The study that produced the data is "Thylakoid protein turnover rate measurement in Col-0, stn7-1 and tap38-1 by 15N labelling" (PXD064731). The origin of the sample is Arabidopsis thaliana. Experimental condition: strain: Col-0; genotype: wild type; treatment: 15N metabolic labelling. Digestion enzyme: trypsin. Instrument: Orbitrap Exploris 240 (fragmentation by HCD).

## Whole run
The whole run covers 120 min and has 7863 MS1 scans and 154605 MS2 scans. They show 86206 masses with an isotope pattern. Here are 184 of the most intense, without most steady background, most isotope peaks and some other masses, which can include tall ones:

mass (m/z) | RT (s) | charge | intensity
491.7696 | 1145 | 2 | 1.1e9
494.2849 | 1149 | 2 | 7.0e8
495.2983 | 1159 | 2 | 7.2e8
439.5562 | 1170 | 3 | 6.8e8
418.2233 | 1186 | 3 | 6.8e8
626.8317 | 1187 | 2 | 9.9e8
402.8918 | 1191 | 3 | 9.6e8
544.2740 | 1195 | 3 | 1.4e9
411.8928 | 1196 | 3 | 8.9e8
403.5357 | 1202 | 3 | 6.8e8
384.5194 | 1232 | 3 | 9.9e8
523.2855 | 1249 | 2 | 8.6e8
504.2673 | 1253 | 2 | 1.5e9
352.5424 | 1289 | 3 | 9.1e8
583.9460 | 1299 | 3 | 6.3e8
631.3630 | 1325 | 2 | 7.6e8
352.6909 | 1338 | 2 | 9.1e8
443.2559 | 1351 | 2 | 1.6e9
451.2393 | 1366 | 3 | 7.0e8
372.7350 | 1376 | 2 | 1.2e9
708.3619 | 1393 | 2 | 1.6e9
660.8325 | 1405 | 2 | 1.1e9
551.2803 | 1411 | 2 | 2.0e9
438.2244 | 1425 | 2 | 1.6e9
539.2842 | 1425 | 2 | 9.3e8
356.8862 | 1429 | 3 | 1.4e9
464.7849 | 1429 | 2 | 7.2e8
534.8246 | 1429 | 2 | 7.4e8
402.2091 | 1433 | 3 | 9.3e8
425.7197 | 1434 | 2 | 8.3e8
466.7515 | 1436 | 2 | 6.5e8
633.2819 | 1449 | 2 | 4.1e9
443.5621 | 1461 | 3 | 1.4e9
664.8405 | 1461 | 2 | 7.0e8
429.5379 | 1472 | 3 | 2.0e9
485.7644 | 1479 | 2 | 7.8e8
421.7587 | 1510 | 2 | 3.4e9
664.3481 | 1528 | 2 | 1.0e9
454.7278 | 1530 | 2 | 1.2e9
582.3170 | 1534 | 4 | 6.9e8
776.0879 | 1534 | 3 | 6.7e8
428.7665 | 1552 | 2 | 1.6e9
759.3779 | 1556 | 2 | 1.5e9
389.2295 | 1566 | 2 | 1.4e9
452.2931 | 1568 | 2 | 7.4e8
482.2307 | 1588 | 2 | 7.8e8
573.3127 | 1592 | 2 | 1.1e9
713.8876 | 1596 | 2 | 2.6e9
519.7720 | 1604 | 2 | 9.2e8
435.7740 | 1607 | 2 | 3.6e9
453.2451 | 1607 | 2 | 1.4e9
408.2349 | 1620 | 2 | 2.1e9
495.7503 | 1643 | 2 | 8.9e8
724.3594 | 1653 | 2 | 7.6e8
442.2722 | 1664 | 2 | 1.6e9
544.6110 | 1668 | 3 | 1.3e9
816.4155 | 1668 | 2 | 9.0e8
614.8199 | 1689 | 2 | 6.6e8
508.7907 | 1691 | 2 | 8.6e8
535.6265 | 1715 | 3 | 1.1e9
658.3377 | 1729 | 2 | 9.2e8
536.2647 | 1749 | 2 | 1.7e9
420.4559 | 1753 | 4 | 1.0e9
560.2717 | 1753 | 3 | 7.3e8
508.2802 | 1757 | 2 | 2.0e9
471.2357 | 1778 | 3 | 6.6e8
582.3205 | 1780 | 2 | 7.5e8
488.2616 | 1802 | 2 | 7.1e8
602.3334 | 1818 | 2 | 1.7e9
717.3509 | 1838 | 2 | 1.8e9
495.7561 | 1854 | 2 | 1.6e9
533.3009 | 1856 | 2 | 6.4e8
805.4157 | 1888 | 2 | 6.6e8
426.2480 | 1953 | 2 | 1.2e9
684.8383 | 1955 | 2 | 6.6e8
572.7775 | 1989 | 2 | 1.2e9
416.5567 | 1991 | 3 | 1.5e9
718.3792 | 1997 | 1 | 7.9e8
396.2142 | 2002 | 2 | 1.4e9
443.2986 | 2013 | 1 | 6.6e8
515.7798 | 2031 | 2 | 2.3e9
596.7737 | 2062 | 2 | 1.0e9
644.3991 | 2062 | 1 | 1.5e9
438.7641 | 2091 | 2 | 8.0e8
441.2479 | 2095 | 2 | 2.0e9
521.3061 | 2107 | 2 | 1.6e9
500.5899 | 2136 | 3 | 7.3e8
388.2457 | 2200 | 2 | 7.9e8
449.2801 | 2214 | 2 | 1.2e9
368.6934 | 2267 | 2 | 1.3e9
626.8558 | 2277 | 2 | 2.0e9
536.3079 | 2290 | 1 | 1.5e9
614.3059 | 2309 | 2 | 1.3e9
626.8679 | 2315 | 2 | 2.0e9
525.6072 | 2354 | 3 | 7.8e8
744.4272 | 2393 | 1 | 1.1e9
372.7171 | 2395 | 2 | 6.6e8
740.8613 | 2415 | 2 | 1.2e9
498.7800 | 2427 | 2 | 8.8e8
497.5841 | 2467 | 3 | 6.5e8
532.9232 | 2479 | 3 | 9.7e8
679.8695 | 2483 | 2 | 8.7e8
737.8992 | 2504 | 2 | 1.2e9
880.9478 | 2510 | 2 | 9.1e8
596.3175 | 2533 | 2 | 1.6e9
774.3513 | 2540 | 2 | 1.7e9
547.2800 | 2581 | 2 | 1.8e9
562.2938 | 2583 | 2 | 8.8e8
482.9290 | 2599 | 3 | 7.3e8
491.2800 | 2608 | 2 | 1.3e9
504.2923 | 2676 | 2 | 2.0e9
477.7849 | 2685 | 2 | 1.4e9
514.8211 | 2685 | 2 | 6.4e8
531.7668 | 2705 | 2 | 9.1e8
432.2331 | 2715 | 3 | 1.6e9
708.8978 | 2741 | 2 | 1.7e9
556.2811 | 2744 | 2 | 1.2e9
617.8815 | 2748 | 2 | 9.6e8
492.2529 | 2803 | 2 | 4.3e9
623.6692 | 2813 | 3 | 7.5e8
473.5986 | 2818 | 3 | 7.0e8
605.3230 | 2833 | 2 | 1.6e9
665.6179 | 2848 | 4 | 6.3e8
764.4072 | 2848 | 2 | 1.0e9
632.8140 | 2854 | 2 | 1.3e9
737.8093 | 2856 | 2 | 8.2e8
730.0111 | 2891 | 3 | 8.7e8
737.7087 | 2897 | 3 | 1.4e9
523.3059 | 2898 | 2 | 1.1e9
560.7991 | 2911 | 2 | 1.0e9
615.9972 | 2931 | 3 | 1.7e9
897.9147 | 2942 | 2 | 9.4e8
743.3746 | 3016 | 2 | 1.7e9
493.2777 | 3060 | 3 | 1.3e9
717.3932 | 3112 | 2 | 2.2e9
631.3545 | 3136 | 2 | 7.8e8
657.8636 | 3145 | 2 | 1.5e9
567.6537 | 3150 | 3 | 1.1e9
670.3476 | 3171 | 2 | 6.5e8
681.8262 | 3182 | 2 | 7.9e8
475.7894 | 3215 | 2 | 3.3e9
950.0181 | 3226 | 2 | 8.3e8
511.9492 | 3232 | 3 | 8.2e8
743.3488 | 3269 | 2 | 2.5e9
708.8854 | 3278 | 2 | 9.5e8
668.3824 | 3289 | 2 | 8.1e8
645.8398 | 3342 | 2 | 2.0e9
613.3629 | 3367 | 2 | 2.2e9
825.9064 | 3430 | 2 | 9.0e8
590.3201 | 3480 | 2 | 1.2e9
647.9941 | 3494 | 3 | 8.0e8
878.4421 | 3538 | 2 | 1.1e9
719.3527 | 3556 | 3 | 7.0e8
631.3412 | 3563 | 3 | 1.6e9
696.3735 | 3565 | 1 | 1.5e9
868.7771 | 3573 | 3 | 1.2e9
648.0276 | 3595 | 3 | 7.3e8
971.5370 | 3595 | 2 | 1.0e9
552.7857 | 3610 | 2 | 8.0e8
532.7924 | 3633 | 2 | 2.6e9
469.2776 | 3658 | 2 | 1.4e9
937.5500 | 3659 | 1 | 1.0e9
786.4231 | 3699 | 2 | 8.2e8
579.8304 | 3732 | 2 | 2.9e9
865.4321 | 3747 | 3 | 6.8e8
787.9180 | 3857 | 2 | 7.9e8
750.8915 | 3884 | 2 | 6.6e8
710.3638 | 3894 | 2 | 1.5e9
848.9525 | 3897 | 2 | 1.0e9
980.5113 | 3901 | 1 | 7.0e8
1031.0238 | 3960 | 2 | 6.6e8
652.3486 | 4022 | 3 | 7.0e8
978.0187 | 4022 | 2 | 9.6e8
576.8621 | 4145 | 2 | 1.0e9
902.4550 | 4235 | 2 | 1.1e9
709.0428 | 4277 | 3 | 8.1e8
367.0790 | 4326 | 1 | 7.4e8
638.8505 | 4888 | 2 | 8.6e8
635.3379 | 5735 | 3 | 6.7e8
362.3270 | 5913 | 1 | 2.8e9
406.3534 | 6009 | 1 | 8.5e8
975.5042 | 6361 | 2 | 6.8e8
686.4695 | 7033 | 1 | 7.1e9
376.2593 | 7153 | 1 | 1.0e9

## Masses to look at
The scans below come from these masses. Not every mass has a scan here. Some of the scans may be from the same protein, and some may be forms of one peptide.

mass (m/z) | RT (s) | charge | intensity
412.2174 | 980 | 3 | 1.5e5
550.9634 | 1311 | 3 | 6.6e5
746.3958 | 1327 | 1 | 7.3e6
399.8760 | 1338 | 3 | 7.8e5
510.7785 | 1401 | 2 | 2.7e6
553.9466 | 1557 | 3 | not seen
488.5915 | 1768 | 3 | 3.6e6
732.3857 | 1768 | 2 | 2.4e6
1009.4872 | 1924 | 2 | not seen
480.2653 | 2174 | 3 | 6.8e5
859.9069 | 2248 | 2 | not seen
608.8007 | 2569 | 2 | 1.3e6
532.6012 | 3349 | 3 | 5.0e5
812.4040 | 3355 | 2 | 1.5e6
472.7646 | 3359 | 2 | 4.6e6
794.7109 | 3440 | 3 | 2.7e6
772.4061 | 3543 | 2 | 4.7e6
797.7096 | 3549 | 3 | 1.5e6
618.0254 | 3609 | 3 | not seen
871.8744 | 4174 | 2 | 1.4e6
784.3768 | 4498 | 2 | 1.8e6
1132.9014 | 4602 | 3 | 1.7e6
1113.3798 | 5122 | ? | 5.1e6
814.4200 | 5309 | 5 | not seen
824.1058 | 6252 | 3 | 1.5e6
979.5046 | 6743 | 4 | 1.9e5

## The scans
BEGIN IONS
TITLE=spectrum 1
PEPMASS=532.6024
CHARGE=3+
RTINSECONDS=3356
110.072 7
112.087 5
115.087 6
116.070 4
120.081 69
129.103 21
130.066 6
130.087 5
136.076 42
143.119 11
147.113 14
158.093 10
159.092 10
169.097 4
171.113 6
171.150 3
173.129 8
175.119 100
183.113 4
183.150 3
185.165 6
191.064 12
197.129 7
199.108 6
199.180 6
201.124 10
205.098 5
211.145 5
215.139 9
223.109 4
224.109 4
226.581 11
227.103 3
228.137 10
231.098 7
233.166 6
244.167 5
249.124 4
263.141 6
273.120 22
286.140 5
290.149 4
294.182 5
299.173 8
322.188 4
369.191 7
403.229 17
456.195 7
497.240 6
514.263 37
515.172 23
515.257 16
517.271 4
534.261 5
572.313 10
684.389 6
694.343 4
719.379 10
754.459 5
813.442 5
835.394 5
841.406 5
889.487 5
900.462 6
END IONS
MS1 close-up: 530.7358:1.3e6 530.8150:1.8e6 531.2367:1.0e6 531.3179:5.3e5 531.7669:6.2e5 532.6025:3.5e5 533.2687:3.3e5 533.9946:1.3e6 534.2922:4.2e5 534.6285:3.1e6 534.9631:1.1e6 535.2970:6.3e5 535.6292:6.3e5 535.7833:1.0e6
What it could be:
#1 LGQMVPEFEEAAFK (99%)
From: Rhodanese-like/PpiC domain-containing protein 12, chloroplastic (At5g19370, Q93WI0)
Peak identities:
120.081 imm. F
129.103 y1-H2O
147.113 y1
143.119 a2
299.173 b3
171.113 b2
841.406 y7
130.087 y1-NH3
294.182 y2
534.261 y9²⁺
183.113 y3²⁺
694.343 y6

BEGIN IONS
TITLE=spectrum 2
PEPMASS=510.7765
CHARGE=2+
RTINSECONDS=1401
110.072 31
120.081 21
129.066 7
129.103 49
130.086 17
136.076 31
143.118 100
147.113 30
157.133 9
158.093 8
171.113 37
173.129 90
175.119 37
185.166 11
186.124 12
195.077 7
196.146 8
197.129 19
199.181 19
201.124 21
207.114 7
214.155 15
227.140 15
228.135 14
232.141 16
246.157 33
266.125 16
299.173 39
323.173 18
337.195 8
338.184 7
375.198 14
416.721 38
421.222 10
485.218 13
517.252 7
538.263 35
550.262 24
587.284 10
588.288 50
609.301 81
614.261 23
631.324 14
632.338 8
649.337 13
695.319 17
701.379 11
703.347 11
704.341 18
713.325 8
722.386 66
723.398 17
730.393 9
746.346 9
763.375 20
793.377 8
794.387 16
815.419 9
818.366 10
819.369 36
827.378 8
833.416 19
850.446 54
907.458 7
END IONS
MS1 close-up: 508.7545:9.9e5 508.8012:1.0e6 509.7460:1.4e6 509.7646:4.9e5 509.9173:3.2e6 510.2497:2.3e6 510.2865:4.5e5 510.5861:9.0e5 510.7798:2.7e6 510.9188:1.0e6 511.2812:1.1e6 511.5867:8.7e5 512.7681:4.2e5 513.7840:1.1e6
What it could be:
#1 AVQIAYEAR (99%)
From: 4-hydroxy-3-methylbut-2-enyl diphosphate reductase, chloroplastic (ISPH, Q94B35)
Peak identities:
143.118 a2
609.301 y5
722.386 y6
850.446 y7
299.173 b3
416.721 y7-H2O²⁺
171.113 b2
175.119 y1
538.263 y4
246.157 y2
136.076 imm. Y
833.416 y7-NH3
375.198 y3
228.135 int. VQ
158.093 y1-NH3
Further peaks fit a co-eluting peptide: AGHPPGAINVEM(+15.99)YR [z=3] - b2 129.066, b3 266.125, y2 338.184, y3 485.218, b6 517.252, b7 588.288, y4 614.261, b8 701.379, b9 815.419, y6 827.378

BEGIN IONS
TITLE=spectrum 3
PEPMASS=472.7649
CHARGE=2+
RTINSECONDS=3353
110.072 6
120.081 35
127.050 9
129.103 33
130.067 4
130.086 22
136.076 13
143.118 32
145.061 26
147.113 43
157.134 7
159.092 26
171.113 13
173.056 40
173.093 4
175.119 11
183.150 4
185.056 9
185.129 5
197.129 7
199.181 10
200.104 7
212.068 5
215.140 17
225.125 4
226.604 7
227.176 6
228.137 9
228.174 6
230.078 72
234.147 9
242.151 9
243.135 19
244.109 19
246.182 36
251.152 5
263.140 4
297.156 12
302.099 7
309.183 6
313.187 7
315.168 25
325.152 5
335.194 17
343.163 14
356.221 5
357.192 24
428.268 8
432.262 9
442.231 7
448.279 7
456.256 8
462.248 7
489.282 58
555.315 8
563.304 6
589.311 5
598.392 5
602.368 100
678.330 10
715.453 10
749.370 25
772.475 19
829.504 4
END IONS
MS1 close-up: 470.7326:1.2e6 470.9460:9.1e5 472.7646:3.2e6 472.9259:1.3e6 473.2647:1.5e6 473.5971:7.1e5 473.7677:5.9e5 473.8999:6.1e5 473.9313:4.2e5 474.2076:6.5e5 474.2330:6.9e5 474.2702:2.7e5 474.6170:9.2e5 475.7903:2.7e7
What it could be:
#1 DGGILGWVK (99%)
From: Rhodanese-like/PpiC domain-containing protein 12, chloroplastic (At5g19370, Q93WI0)
Peak identities:
602.368 y5
230.078 b3
489.282 y4
147.113 y1
173.056 b2
246.182 y2
129.103 y1-H2O
143.118 int. GI-CO
159.092 imm. W
145.061 a2
315.168 a4
357.192 int. LGW
130.086 y1-NH3
244.109 int. GW
772.475 y7
343.163 b4
171.113 int. GI
199.181 int. IL-CO
715.453 y6
432.262 y3
228.137 int. GGI
227.176 int. IL
228.174 y2-H2O
212.068 b3-H2O
325.152 b4-H2O

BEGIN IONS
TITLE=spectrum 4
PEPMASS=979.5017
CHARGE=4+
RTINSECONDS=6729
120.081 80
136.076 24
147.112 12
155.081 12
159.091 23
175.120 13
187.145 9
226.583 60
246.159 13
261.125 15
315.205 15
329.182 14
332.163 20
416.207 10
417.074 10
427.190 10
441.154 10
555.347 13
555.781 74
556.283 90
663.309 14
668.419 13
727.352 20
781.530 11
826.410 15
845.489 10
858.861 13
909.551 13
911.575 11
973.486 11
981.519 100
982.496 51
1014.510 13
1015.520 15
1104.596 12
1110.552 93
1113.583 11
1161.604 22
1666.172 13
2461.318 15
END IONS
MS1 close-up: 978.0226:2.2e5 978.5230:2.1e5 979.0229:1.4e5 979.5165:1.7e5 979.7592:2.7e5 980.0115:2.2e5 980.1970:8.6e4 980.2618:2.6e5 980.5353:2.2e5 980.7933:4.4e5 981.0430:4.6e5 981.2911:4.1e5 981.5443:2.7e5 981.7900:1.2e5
What it could be: unknown

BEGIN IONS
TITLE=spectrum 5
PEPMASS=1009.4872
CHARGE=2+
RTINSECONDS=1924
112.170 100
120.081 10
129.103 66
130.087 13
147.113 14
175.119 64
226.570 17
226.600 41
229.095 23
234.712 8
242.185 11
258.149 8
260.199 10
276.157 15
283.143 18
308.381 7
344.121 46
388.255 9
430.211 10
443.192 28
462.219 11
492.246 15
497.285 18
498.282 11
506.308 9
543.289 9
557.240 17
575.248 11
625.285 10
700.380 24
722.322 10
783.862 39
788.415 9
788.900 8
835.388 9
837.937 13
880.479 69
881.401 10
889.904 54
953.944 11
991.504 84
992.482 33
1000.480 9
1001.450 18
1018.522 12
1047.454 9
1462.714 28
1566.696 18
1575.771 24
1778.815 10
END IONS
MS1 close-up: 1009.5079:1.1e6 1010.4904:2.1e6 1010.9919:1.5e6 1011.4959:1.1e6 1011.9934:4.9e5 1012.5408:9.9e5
What it could be:
#1 NNDVISEEVTERDEGALK (99%)
From: Nucleosome assembly protein 1;1 (NAP1;1, Q9SZI2)
Peak identities:
129.103 y1-H2O
344.121 b3
1462.714 y13
443.192 b4
1575.771 y14
229.095 b2
147.113 y1
837.937 y15²⁺
130.087 y1-NH3
1018.522 y9
260.199 y2
388.255 y4
1000.480 p-H2O²⁺

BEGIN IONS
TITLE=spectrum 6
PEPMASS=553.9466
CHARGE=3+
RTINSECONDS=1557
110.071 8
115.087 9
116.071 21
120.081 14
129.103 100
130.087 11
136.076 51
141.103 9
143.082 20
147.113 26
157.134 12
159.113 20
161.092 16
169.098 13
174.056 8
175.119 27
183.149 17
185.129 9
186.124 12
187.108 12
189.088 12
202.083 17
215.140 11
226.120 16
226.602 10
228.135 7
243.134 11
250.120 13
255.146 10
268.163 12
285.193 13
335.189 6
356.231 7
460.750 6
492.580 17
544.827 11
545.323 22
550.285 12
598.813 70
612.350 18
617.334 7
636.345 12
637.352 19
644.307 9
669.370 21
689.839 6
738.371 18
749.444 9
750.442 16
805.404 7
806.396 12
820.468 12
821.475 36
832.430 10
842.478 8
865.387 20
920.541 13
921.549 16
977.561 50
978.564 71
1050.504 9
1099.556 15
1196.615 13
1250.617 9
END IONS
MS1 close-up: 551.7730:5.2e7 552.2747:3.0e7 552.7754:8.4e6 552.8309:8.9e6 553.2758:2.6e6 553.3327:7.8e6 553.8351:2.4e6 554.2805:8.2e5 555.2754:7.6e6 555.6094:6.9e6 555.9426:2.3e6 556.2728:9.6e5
What it could be:
#1 VSNYPPC(+57.02)PKPEMIK (90%)
From: 1-aminocyclopropane-1-carboxylate oxidase 2 (ACO2, Q41931)
Peak identities:
129.103 y1-H2O
598.813 y10²⁺
136.076 imm. Y
147.113 y1
159.113 a2
1099.556 y9
1196.615 y10
169.098 b2-H2O
550.285 y9²⁺
187.108 b2
130.087 y1-NH3
842.478 y7
617.334 y5

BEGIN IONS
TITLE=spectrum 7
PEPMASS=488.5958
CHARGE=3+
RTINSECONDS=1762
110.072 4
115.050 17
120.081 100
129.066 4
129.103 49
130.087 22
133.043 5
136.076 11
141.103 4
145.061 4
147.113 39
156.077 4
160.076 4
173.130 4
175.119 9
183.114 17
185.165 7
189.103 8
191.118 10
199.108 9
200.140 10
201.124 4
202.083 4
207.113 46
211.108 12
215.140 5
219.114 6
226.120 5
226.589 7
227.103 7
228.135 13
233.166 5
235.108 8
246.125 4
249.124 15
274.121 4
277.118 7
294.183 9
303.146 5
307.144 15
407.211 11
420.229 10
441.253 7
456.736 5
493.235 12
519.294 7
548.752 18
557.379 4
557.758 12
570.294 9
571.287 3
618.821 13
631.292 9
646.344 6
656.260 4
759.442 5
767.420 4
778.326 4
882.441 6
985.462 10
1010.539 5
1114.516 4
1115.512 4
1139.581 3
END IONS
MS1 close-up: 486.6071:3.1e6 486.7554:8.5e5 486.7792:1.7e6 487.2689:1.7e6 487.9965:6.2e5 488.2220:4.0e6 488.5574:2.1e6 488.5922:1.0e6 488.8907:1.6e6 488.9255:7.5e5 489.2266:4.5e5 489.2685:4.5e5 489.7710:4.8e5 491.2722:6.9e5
What it could be:
#1 LNPEKDTFVLC(+57.02)K (99%)
From: Rhodanese-like/PpiC domain-containing protein 12, chloroplastic (At5g19370, Q93WI0)
Peak identities:
120.081 imm. F
129.103 y1-H2O
147.113 y1
130.087 y1-NH3
307.144 y2
618.821 y10²⁺
228.135 b2
211.108 b2-NH3
200.140 a2
420.229 y3
570.294 y9²⁺
519.294 y4
882.441 y7
1010.539 y8
133.043 imm. C(cam)
767.420 y6
1139.581 y9

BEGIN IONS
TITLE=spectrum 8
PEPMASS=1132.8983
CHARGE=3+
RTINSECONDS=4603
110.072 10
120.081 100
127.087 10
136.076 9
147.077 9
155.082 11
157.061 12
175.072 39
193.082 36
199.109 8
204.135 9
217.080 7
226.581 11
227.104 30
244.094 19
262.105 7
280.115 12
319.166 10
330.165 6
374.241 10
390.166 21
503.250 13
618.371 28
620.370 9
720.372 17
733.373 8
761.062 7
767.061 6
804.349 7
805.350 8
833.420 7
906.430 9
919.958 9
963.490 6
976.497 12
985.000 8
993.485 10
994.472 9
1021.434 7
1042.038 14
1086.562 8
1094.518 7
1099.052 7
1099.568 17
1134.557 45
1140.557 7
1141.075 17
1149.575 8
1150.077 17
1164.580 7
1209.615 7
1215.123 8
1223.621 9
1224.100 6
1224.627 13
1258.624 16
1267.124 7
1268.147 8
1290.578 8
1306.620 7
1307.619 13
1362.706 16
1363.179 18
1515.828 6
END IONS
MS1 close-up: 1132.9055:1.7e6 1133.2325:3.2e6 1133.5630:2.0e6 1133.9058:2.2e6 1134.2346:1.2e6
What it could be:
#1 NQ(+0.98)DIVTLILDMIDKQEDSDSFKLNMDNLK (20%)
#2 N(+0.98)QDIVTLILDMIDKQEDSDSFKLNMDNLK (5%)
#3 other (75%)
These differ only in where the modification sits.
From: Cytochrome P450 71B2 (CYP71B2, O65788), if the peptide is right
Peak identities for the leading candidate:
120.081 imm. F
244.094 b2
1363.179 y23²⁺
1307.619 y11-NH3
993.485 b17²⁺
374.241 y3
1267.124 b22-NH3²⁺
1209.615 y10
1306.620 y22²⁺
1094.518 b19²⁺

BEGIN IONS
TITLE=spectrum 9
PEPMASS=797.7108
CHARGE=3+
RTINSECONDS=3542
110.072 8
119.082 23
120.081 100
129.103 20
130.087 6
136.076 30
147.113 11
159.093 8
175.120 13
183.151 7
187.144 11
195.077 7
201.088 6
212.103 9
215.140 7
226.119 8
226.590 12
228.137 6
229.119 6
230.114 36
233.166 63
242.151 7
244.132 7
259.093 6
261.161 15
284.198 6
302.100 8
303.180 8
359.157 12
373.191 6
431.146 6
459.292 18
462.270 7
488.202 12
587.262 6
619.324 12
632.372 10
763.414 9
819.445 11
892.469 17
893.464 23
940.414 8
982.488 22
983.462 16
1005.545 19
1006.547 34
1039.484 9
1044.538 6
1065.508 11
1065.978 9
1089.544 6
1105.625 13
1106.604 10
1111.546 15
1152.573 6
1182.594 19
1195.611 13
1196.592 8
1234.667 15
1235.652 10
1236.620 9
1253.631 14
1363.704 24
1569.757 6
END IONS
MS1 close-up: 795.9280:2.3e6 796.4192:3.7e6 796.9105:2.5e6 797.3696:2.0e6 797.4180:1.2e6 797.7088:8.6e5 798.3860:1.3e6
What it could be:
#1 FLDGEEMSDLAAEYSIC(+57.02)PSKK selected as M+1 (90%)
From: Rhodanese-like/PpiC domain-containing protein 12, chloroplastic (At5g19370, Q93WI0)
Peak identities:
120.081 imm. F
233.166 a2
136.076 imm. Y
982.488 y8
129.103 y1-H2O
1182.594 y10
459.292 y4
1111.546 y9
261.161 b2
1253.631 y11
619.324 y5
819.445 y7
147.113 y1
302.100 int. DGE
130.087 y1-NH3
431.146 int. DGEE

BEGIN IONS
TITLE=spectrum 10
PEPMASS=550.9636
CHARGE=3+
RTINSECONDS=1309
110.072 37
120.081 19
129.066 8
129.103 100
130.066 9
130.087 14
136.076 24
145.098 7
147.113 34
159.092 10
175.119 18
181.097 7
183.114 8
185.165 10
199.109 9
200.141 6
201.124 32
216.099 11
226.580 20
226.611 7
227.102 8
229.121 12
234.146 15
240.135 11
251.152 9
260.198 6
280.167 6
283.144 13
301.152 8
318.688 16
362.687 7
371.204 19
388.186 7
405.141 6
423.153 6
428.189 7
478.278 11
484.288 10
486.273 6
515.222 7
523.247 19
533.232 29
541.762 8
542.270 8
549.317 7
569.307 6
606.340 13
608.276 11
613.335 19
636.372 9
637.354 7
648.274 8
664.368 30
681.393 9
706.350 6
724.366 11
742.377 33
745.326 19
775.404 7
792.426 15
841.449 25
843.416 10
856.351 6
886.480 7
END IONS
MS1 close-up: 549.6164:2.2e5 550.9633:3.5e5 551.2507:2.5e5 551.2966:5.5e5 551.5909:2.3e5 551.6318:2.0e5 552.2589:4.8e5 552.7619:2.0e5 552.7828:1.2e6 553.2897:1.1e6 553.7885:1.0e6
What it could be:
#1 EPVKDIQVEELHSK (99%)
From: Rhodanese-like/PpiC domain-containing protein 12, chloroplastic (At5g19370, Q93WI0)
Peak identities:
129.103 y1-H2O
110.072 imm. H
147.113 y1
742.377 y6
664.368 b6-H2O
841.449 y7
613.335 y5
371.204 y3
234.146 y2
792.426 b7-H2O
130.087 y1-NH3
724.366 y6-H2O
484.288 y4
681.393 int. PVKDIQ
199.109 a2
227.102 b2
362.687 y6-H2O²⁺

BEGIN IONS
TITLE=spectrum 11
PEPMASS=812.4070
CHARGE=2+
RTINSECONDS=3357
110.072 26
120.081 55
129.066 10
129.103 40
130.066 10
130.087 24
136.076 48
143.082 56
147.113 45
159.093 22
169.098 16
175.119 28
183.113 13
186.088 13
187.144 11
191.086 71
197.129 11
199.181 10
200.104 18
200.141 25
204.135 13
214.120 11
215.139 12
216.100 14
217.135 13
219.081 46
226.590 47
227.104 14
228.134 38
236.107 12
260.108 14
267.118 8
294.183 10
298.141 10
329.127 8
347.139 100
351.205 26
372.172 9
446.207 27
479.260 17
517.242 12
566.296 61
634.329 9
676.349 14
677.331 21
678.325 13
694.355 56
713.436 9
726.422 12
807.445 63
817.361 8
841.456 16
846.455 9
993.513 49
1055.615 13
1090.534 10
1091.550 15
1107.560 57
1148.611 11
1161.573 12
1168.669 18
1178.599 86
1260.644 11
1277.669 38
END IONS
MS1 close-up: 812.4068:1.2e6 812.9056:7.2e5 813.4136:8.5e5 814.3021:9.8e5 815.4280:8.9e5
What it could be:
#1 SMQVANWLQSQGFK (99%)
From: Rhodanese-like/PpiC domain-containing protein 12, chloroplastic (At5g19370, Q93WI0)
Peak identities:
347.139 b3
1178.599 y10
191.086 a2
807.445 y7
566.296 y5
1107.560 y9
694.355 y6
120.081 imm. F
993.513 y8
219.081 b2
147.113 y1
129.103 y1-H2O
228.134 int. QV
1277.669 y11
446.207 b4
351.205 y3
200.141 int. QV-CO
130.087 y1-NH3
159.093 imm. W
677.331 y6-NH3
479.260 y4
216.100 int. QS
260.108 int. MQ
676.349 y6-H2O
186.088 int. AN
517.242 b5
1161.573 y10-NH3
1260.644 y11-NH3
294.183 y2
1090.534 y9-NH3
817.361 b7
329.127 b3-H2O

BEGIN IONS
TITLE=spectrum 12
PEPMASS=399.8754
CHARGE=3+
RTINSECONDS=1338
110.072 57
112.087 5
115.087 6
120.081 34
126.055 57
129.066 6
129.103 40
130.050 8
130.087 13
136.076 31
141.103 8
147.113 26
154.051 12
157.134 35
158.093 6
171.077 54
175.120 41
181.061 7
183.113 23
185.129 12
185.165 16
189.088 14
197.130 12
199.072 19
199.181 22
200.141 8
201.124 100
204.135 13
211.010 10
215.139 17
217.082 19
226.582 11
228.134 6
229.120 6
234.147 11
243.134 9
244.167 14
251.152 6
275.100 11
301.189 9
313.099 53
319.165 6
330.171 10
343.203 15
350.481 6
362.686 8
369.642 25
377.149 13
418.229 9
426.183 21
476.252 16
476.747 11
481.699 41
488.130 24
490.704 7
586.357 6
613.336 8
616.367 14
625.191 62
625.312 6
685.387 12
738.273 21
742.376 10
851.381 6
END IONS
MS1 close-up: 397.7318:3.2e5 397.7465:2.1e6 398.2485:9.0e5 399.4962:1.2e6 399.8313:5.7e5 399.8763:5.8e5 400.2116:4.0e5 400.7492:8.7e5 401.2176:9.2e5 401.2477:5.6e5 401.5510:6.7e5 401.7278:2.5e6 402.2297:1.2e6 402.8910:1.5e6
Compared with scan 10, this peptide measures about 453.26 Da lighter. Recurring here: scan 10's y1, y2, y5 and y6.
What it could be:
#1 DIQVEELHSK (95%)
From: Rhodanese-like/PpiC domain-containing protein 12, chloroplastic (At5g19370, Q93WI0)
Peak identities:
201.124 a2
110.072 imm. H
129.103 y1-H2O
147.113 y1
476.252 y8-H2O²⁺
130.087 y1-NH3
476.747 y8-NH3²⁺
234.147 y2
742.376 y6
613.336 y5
362.686 y6-H2O²⁺
229.120 b2

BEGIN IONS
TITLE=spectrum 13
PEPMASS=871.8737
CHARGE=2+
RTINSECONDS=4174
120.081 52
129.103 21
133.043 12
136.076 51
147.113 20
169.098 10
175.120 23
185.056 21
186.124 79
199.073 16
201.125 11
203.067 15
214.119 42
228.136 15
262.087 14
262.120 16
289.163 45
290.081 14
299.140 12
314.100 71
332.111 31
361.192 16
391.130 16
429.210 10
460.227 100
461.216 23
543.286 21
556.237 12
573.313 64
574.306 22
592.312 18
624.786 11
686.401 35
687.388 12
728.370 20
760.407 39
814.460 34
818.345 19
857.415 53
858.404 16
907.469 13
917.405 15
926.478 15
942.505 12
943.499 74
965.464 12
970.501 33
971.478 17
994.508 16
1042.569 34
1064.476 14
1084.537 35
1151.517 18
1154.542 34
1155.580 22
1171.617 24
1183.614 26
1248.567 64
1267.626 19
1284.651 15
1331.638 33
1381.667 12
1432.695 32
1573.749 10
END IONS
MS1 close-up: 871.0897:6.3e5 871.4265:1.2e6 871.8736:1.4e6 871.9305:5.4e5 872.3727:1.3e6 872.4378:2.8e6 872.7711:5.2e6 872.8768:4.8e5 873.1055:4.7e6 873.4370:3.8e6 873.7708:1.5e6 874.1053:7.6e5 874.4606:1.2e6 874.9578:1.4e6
What it could be:
#1 DSEYPSFVFDDYMK (99%)
From: 1-aminocyclopropane-1-carboxylate oxidase 2 (ACO2, Q41931)
Peak identities:
314.100 b3-H2O
1248.567 y10
120.081 imm. F
136.076 imm. Y
332.111 b3
185.056 b2-H2O
129.103 y1-H2O
147.113 y1
818.345 y6
1151.517 y9
917.405 y7
203.067 b2
1064.476 y8
556.237 y4
624.786 y10²⁺
Further peaks fit a co-eluting peptide: NVFNLC(+57.02)SFPNLTGMK [z=2] - b2 214.119, y7 760.407, y8 907.469, y9 994.508, y10 1154.542, y11 1267.626, y12 1381.667

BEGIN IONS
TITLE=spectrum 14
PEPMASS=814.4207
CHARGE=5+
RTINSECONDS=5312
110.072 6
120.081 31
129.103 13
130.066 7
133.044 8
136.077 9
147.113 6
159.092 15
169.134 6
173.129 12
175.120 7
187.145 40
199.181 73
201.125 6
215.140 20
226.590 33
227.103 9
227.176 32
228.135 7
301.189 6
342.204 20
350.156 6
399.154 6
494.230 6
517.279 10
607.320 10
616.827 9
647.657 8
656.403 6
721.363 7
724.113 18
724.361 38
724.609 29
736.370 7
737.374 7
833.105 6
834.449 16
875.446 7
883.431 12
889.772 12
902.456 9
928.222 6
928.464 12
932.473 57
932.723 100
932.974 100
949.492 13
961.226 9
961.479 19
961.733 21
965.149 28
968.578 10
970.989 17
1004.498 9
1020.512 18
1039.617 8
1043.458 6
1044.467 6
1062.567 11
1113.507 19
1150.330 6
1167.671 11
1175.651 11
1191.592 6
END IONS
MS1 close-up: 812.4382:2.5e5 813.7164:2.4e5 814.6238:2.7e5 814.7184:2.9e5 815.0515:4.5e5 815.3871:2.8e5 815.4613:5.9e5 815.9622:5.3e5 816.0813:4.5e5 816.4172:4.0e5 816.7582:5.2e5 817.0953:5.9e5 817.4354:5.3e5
What it could be:
#1 LLDPPLHEFLPEGDLDNIVHELAEETGVKEDEVLSR (90%)
From: Pyruvate, phosphate dikinase 1, chloroplastic (PPDK, O23404)
Peak identities:
199.181 a2
227.176 b2
120.081 imm. F
965.149 y26³⁺
342.204 b3
1020.512 y18²⁺
970.989 y17²⁺
889.772 y24³⁺
1062.567 b9
1175.651 b10
616.827 y11²⁺
902.456 y16²⁺
647.657 y17³⁺
175.120 y1
1191.592 y21²⁺
110.072 imm. H
399.154 int. PEGD

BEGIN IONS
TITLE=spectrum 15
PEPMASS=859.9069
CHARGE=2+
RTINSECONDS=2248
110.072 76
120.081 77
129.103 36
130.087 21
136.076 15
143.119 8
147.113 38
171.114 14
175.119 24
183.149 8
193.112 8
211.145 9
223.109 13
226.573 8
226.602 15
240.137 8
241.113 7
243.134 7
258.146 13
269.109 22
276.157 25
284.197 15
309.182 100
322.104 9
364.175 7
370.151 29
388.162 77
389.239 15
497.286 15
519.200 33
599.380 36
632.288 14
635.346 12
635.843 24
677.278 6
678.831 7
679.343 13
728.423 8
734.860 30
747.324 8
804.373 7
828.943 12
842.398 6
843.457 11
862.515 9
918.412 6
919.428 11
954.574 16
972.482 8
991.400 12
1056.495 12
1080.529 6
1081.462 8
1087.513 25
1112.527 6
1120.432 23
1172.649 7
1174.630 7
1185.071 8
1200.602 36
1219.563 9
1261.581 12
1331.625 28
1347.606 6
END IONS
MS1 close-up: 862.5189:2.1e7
What it could be:
#1 SYHMIDEDEPLLEK (99%)
From: Nucleosome assembly protein 1;1 (NAP1;1, Q9SZI2)
Peak identities:
388.162 b3
110.072 imm. H
147.113 y1
1200.602 y10
129.103 y1-H2O
599.380 y5
519.200 b4
734.860 y12²⁺
370.151 b3-H2O
1331.625 y11
276.157 y2
1087.513 y9
1120.432 b9
269.109 int. HM
130.087 y1-NH3
389.239 y3
136.076 imm. Y
632.288 b5
223.109 a2
258.146 y2-H2O
991.400 b8
843.457 y7
211.145 int. PL
728.423 y6
972.482 y8
183.149 int. PL-CO
747.324 b6
243.134 int. LE
241.113 int. HM-CO

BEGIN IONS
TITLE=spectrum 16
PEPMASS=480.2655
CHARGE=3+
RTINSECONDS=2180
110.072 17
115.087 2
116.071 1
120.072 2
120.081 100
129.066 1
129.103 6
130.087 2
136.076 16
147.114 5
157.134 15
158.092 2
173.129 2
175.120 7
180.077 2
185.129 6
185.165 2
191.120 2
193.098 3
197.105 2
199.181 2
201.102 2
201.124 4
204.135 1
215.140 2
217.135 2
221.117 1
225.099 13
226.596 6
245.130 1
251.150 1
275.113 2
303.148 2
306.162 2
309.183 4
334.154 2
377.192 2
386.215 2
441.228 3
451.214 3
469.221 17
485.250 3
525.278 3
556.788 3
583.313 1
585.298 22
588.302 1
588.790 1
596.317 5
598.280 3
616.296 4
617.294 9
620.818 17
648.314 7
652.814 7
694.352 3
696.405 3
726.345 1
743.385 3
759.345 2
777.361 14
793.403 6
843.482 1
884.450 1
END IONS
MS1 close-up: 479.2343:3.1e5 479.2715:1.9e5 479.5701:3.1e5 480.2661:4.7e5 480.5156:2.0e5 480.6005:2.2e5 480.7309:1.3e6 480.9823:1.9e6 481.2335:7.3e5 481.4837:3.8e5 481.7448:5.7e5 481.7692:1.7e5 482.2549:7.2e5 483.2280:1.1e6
What it could be:
#1 RPGVDAFLEHLGK (99%)
From: Mitochondrial import inner membrane translocase subunit TIM50 (TIM50, Q8VYE2)
Peak identities:
120.081 imm. F
110.072 imm. H
129.103 y1-H2O
147.114 y1
596.317 b6
696.405 y6
525.278 b5
743.385 b7
130.087 y1-NH3
843.482 y7
204.135 y2

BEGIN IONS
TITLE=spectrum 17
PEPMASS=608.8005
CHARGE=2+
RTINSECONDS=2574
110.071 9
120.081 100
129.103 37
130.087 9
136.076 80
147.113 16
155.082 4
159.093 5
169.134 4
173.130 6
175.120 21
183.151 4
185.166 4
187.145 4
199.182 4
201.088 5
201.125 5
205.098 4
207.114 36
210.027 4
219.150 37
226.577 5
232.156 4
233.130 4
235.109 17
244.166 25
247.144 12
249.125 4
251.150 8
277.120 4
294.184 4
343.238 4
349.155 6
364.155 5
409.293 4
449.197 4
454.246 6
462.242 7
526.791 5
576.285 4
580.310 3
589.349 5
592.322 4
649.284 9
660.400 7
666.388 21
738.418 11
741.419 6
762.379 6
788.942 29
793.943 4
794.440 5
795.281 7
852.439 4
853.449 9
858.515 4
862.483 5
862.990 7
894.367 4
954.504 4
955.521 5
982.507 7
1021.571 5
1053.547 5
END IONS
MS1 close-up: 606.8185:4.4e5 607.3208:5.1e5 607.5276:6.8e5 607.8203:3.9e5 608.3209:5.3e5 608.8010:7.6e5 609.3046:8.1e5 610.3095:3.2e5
What it could be:
#1 YAESFEFVPK (99%)
From: T-complex protein 1 subunit theta (CCT8, Q94K05)
Peak identities:
120.081 imm. F
136.076 imm. Y
219.150 int. FV-CO
129.103 y1-H2O
207.114 a2
244.166 y2
235.109 b2
147.113 y1
247.144 int. FV
853.449 y7
130.087 y1-NH3
982.507 y8
364.155 b3
201.088 int. AE
249.125 int. FE-CO
343.238 y3
277.120 int. FE

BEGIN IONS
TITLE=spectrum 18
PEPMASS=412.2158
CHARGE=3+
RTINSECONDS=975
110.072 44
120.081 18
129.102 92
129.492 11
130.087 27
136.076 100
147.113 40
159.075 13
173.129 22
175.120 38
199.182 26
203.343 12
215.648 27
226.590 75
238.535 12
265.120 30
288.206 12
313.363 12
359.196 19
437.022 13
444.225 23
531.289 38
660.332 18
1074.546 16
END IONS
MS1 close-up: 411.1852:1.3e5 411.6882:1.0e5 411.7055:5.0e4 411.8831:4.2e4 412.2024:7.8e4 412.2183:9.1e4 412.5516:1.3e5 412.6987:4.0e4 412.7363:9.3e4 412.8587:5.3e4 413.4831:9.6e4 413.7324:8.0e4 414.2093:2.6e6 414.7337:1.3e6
What it could be: no reliable match

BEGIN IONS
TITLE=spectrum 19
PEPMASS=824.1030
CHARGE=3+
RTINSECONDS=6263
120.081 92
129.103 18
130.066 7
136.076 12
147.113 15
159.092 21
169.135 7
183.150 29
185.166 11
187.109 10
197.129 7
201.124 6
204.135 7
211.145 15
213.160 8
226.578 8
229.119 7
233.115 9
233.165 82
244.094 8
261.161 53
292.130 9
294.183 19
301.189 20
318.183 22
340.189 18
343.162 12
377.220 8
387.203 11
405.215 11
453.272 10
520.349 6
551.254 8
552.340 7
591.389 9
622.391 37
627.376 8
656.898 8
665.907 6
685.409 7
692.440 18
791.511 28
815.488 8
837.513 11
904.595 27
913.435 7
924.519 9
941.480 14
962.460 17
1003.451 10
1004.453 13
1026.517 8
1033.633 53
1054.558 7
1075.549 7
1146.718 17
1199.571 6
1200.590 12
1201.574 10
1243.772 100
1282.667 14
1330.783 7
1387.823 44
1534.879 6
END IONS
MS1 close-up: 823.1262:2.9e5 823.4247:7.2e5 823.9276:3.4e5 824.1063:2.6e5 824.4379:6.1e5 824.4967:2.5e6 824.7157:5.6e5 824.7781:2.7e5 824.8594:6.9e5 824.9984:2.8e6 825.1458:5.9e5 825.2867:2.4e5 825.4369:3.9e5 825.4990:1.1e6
What it could be:
#1 RLENLAEDLLDLLC(+57.02)ENLGLEK (90%)
From: 1-aminocyclopropane-1-carboxylate oxidase 2 (ACO2, Q41931)
Peak identities:
129.103 y1-H2O
962.460 y8
147.113 y1
1282.667 b11
941.480 b8
405.215 b7-NH3²⁺
1054.558 b9
1075.549 y9

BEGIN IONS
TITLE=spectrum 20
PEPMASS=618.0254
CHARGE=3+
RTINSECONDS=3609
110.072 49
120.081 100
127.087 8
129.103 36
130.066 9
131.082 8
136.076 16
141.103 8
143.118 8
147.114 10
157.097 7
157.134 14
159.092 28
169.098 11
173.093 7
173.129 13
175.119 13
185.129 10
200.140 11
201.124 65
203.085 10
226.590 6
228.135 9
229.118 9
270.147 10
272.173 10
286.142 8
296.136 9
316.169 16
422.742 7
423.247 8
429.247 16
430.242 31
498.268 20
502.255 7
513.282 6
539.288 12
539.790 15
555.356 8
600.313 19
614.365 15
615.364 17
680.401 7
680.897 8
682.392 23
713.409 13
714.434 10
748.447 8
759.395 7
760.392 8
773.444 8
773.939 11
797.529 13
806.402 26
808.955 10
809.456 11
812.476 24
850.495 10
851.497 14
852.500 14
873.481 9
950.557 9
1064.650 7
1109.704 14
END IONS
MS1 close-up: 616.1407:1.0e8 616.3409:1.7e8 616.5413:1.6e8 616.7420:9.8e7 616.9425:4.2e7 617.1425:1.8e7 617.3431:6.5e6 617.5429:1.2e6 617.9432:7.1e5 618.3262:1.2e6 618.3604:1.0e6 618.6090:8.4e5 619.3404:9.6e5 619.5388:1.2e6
What it could be:
#1 DIGASLADPSKPLLLSVR (90%)
From: Pyruvate, phosphate dikinase 1, chloroplastic (PPDK, O23404)
Peak identities:
201.124 a2
812.476 y16²⁺
1109.704 y10
797.529 y7
175.119 y1
539.288 b6-H2O
229.118 b2
555.356 y10²⁺
748.447 y14²⁺
286.142 b3

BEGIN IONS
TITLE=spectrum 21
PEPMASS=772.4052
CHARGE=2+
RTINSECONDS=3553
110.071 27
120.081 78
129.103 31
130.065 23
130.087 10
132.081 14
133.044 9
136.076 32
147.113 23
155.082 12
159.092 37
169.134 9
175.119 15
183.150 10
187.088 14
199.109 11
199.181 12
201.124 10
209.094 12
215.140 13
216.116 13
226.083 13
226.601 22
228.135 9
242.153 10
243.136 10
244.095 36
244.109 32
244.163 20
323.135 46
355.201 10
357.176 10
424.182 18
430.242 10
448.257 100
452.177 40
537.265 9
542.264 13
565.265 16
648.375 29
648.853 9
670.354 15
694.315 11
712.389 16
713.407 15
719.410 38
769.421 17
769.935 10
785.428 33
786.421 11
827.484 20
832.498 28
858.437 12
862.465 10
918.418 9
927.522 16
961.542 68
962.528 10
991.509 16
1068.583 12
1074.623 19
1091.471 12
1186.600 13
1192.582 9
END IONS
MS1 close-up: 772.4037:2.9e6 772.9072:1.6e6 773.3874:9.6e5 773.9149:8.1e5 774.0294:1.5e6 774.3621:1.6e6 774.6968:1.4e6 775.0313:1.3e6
What it could be:
#1 EPNEIEIASLPGFK (98%)
From: Rhodanese-like/PpiC domain-containing protein 12, chloroplastic (At5g19370, Q93WI0)
Peak identities:
448.257 y4
120.081 imm. F
961.542 y9
323.135 b3-H2O
452.177 b4-H2O
719.410 y7
244.095 int. NE
129.103 y1-H2O
648.375 y6
832.498 y8
147.113 y1
1074.623 y10
565.265 b5-H2O
226.083 int. NE-H2O
215.140 int. EI-CO
209.094 b2-H2O
155.082 int. PG
694.315 b6-H2O
199.109 a2
357.176 int. NEI
201.124 int. SL
130.087 y1-NH3
355.201 int. SLPG
243.136 int. EI

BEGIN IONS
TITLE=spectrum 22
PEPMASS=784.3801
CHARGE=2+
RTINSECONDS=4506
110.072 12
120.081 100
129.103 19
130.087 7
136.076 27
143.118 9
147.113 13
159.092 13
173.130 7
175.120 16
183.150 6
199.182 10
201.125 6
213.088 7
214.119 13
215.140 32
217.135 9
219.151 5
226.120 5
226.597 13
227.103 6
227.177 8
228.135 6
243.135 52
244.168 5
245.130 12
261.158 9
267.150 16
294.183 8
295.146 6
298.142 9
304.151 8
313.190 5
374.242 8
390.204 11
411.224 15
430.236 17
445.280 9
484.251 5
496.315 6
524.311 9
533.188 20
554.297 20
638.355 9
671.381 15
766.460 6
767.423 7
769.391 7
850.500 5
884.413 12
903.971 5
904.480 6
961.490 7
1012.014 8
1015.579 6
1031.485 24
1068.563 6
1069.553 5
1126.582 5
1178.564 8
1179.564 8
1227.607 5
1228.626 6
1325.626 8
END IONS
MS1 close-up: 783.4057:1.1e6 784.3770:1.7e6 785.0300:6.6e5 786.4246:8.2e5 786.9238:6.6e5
What it could be:
#1 LEFFFDTNPYFK (99%)
From: Nucleosome assembly protein 1;1 (NAP1;1, Q9SZI2)
Peak identities:
120.081 imm. F
243.135 b2
215.140 a2
136.076 imm. Y
1031.485 y8
554.297 y4
129.103 y1-H2O
267.150 int. FF-CO
147.113 y1
884.413 y7
390.204 b3
1179.564 y9 13C
1325.626 y10
1178.564 y9
294.183 y2
769.391 y6
130.087 y1-NH3
295.146 int. FF

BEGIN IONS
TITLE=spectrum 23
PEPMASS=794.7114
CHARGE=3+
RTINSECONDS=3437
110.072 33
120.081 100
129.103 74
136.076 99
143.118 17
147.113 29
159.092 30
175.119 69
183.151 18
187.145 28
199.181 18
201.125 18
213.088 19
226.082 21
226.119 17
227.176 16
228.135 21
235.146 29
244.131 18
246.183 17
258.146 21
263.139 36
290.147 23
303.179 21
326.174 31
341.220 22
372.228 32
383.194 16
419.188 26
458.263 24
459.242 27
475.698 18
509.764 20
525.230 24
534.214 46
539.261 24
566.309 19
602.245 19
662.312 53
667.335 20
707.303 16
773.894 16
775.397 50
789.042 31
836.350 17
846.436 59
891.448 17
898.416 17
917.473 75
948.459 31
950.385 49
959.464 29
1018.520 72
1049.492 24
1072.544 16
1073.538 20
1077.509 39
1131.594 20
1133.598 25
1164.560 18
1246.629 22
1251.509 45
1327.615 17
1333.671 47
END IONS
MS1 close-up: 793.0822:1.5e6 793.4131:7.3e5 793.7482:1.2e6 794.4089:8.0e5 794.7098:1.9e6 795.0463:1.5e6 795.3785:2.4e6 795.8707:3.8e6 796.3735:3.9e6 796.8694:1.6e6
What it could be:
#1 (+42.01)-SNDKDSFNVSDLTAALKDEDR (99%)
From: Nucleosome assembly protein 1;1 (NAP1;1, Q9SZI2)
Peak identities:
120.081 imm. F
917.473 y8
1018.520 y9
175.119 y1
846.436 y7
662.312 y5
775.397 y6
950.385 b8
1333.671 y12
534.214 y4
1251.509 b11
789.042 p-NH3³⁺
948.459 y17²⁺
459.242 y8²⁺
419.188 y3
525.230 b9²⁺
290.147 y2
1246.629 y11
226.082 b2-H2O
509.764 y9²⁺
1131.594 y10
667.335 y12²⁺
566.309 y10²⁺
602.245 b5
244.131 int. DK
475.698 b8²⁺
836.350 b7
773.894 y14²⁺

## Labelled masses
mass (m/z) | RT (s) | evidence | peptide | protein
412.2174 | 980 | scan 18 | unassigned | -
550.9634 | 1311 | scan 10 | EPVKDIQVEELHSK | At5g19370
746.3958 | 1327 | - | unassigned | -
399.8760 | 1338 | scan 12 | DIQVEELHSK | At5g19370
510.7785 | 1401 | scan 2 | AVQIAYEAR | ISPH
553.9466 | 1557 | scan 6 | VSNYPPC(+57.02)PKPEMIK | ACO2
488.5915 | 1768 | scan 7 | LNPEKDTFVLC(+57.02)K | At5g19370
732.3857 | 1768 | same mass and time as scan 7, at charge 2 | LNPEKDTFVLC(+57.02)K | At5g19370
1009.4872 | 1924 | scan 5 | NNDVISEEVTERDEGALK | NAP1;1
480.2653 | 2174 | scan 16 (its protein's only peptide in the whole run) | RPGVDAFLEHLGK | TIM50 (rests on one peptide)
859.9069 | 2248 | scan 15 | SYHMIDEDEPLLEK | NAP1;1
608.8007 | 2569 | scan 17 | YAESFEFVPK | CCT8
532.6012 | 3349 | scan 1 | LGQMVPEFEEAAFK | At5g19370
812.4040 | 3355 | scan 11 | SMQVANWLQSQGFK | At5g19370
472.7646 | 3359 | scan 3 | DGGILGWVK | At5g19370
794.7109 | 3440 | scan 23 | (+42.01)-SNDKDSFNVSDLTAALKDEDR | NAP1;1
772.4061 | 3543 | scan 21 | EPNEIEIASLPGFK | At5g19370
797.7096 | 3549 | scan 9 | FLDGEEMSDLAAEYSIC(+57.02)PSKK selected as M+1 | At5g19370
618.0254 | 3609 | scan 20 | DIGASLADPSKPLLLSVR | PPDK
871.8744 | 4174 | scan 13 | DSEYPSFVFDDYMK | ACO2
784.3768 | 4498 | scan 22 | LEFFFDTNPYFK | NAP1;1
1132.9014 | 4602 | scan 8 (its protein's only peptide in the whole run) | NQ(+0.98)DIVTLILDMIDKQEDSDSFKLNMDNLK (only a guess) | CYP71B2, if the peptide is right (rests on one peptide)
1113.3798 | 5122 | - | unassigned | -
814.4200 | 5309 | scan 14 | LLDPPLHEFLPEGDLDNIVHELAEETGVKEDEVLSR | PPDK
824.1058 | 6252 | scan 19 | RLENLAEDLLDLLC(+57.02)ENLGLEK | ACO2
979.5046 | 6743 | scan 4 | unassigned | -

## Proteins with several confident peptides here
- Scans 1, 3, 7, 9, 10, 11, 12 and 21: 8 peptides of Rhodanese-like/PpiC domain-containing protein 12, chloroplastic (At5g19370, Q93WI0). These scans cover residues 118-161, 186-199, 216-229, 247-258 and 263-276 of its 299 residues.
- Scans 5, 15, 22 and 23: 4 peptides of Nucleosome assembly protein 1;1 (NAP1;1, Q9SZI2). These scans cover residues 2-22, 137-154, 172-183 and 190-203 of its 372 residues.
- Scans 6, 13 and 19: 3 peptides of 1-aminocyclopropane-1-carboxylate oxidase 2 (ACO2, Q41931). These scans cover residues 123-143, 162-175 and 272-285 of its 320 residues.
- Scans 14 and 20: 2 peptides of Pyruvate, phosphate dikinase 1, chloroplastic (PPDK, O23404). These scans cover residues 167-184 and 708-743 of its 963 residues.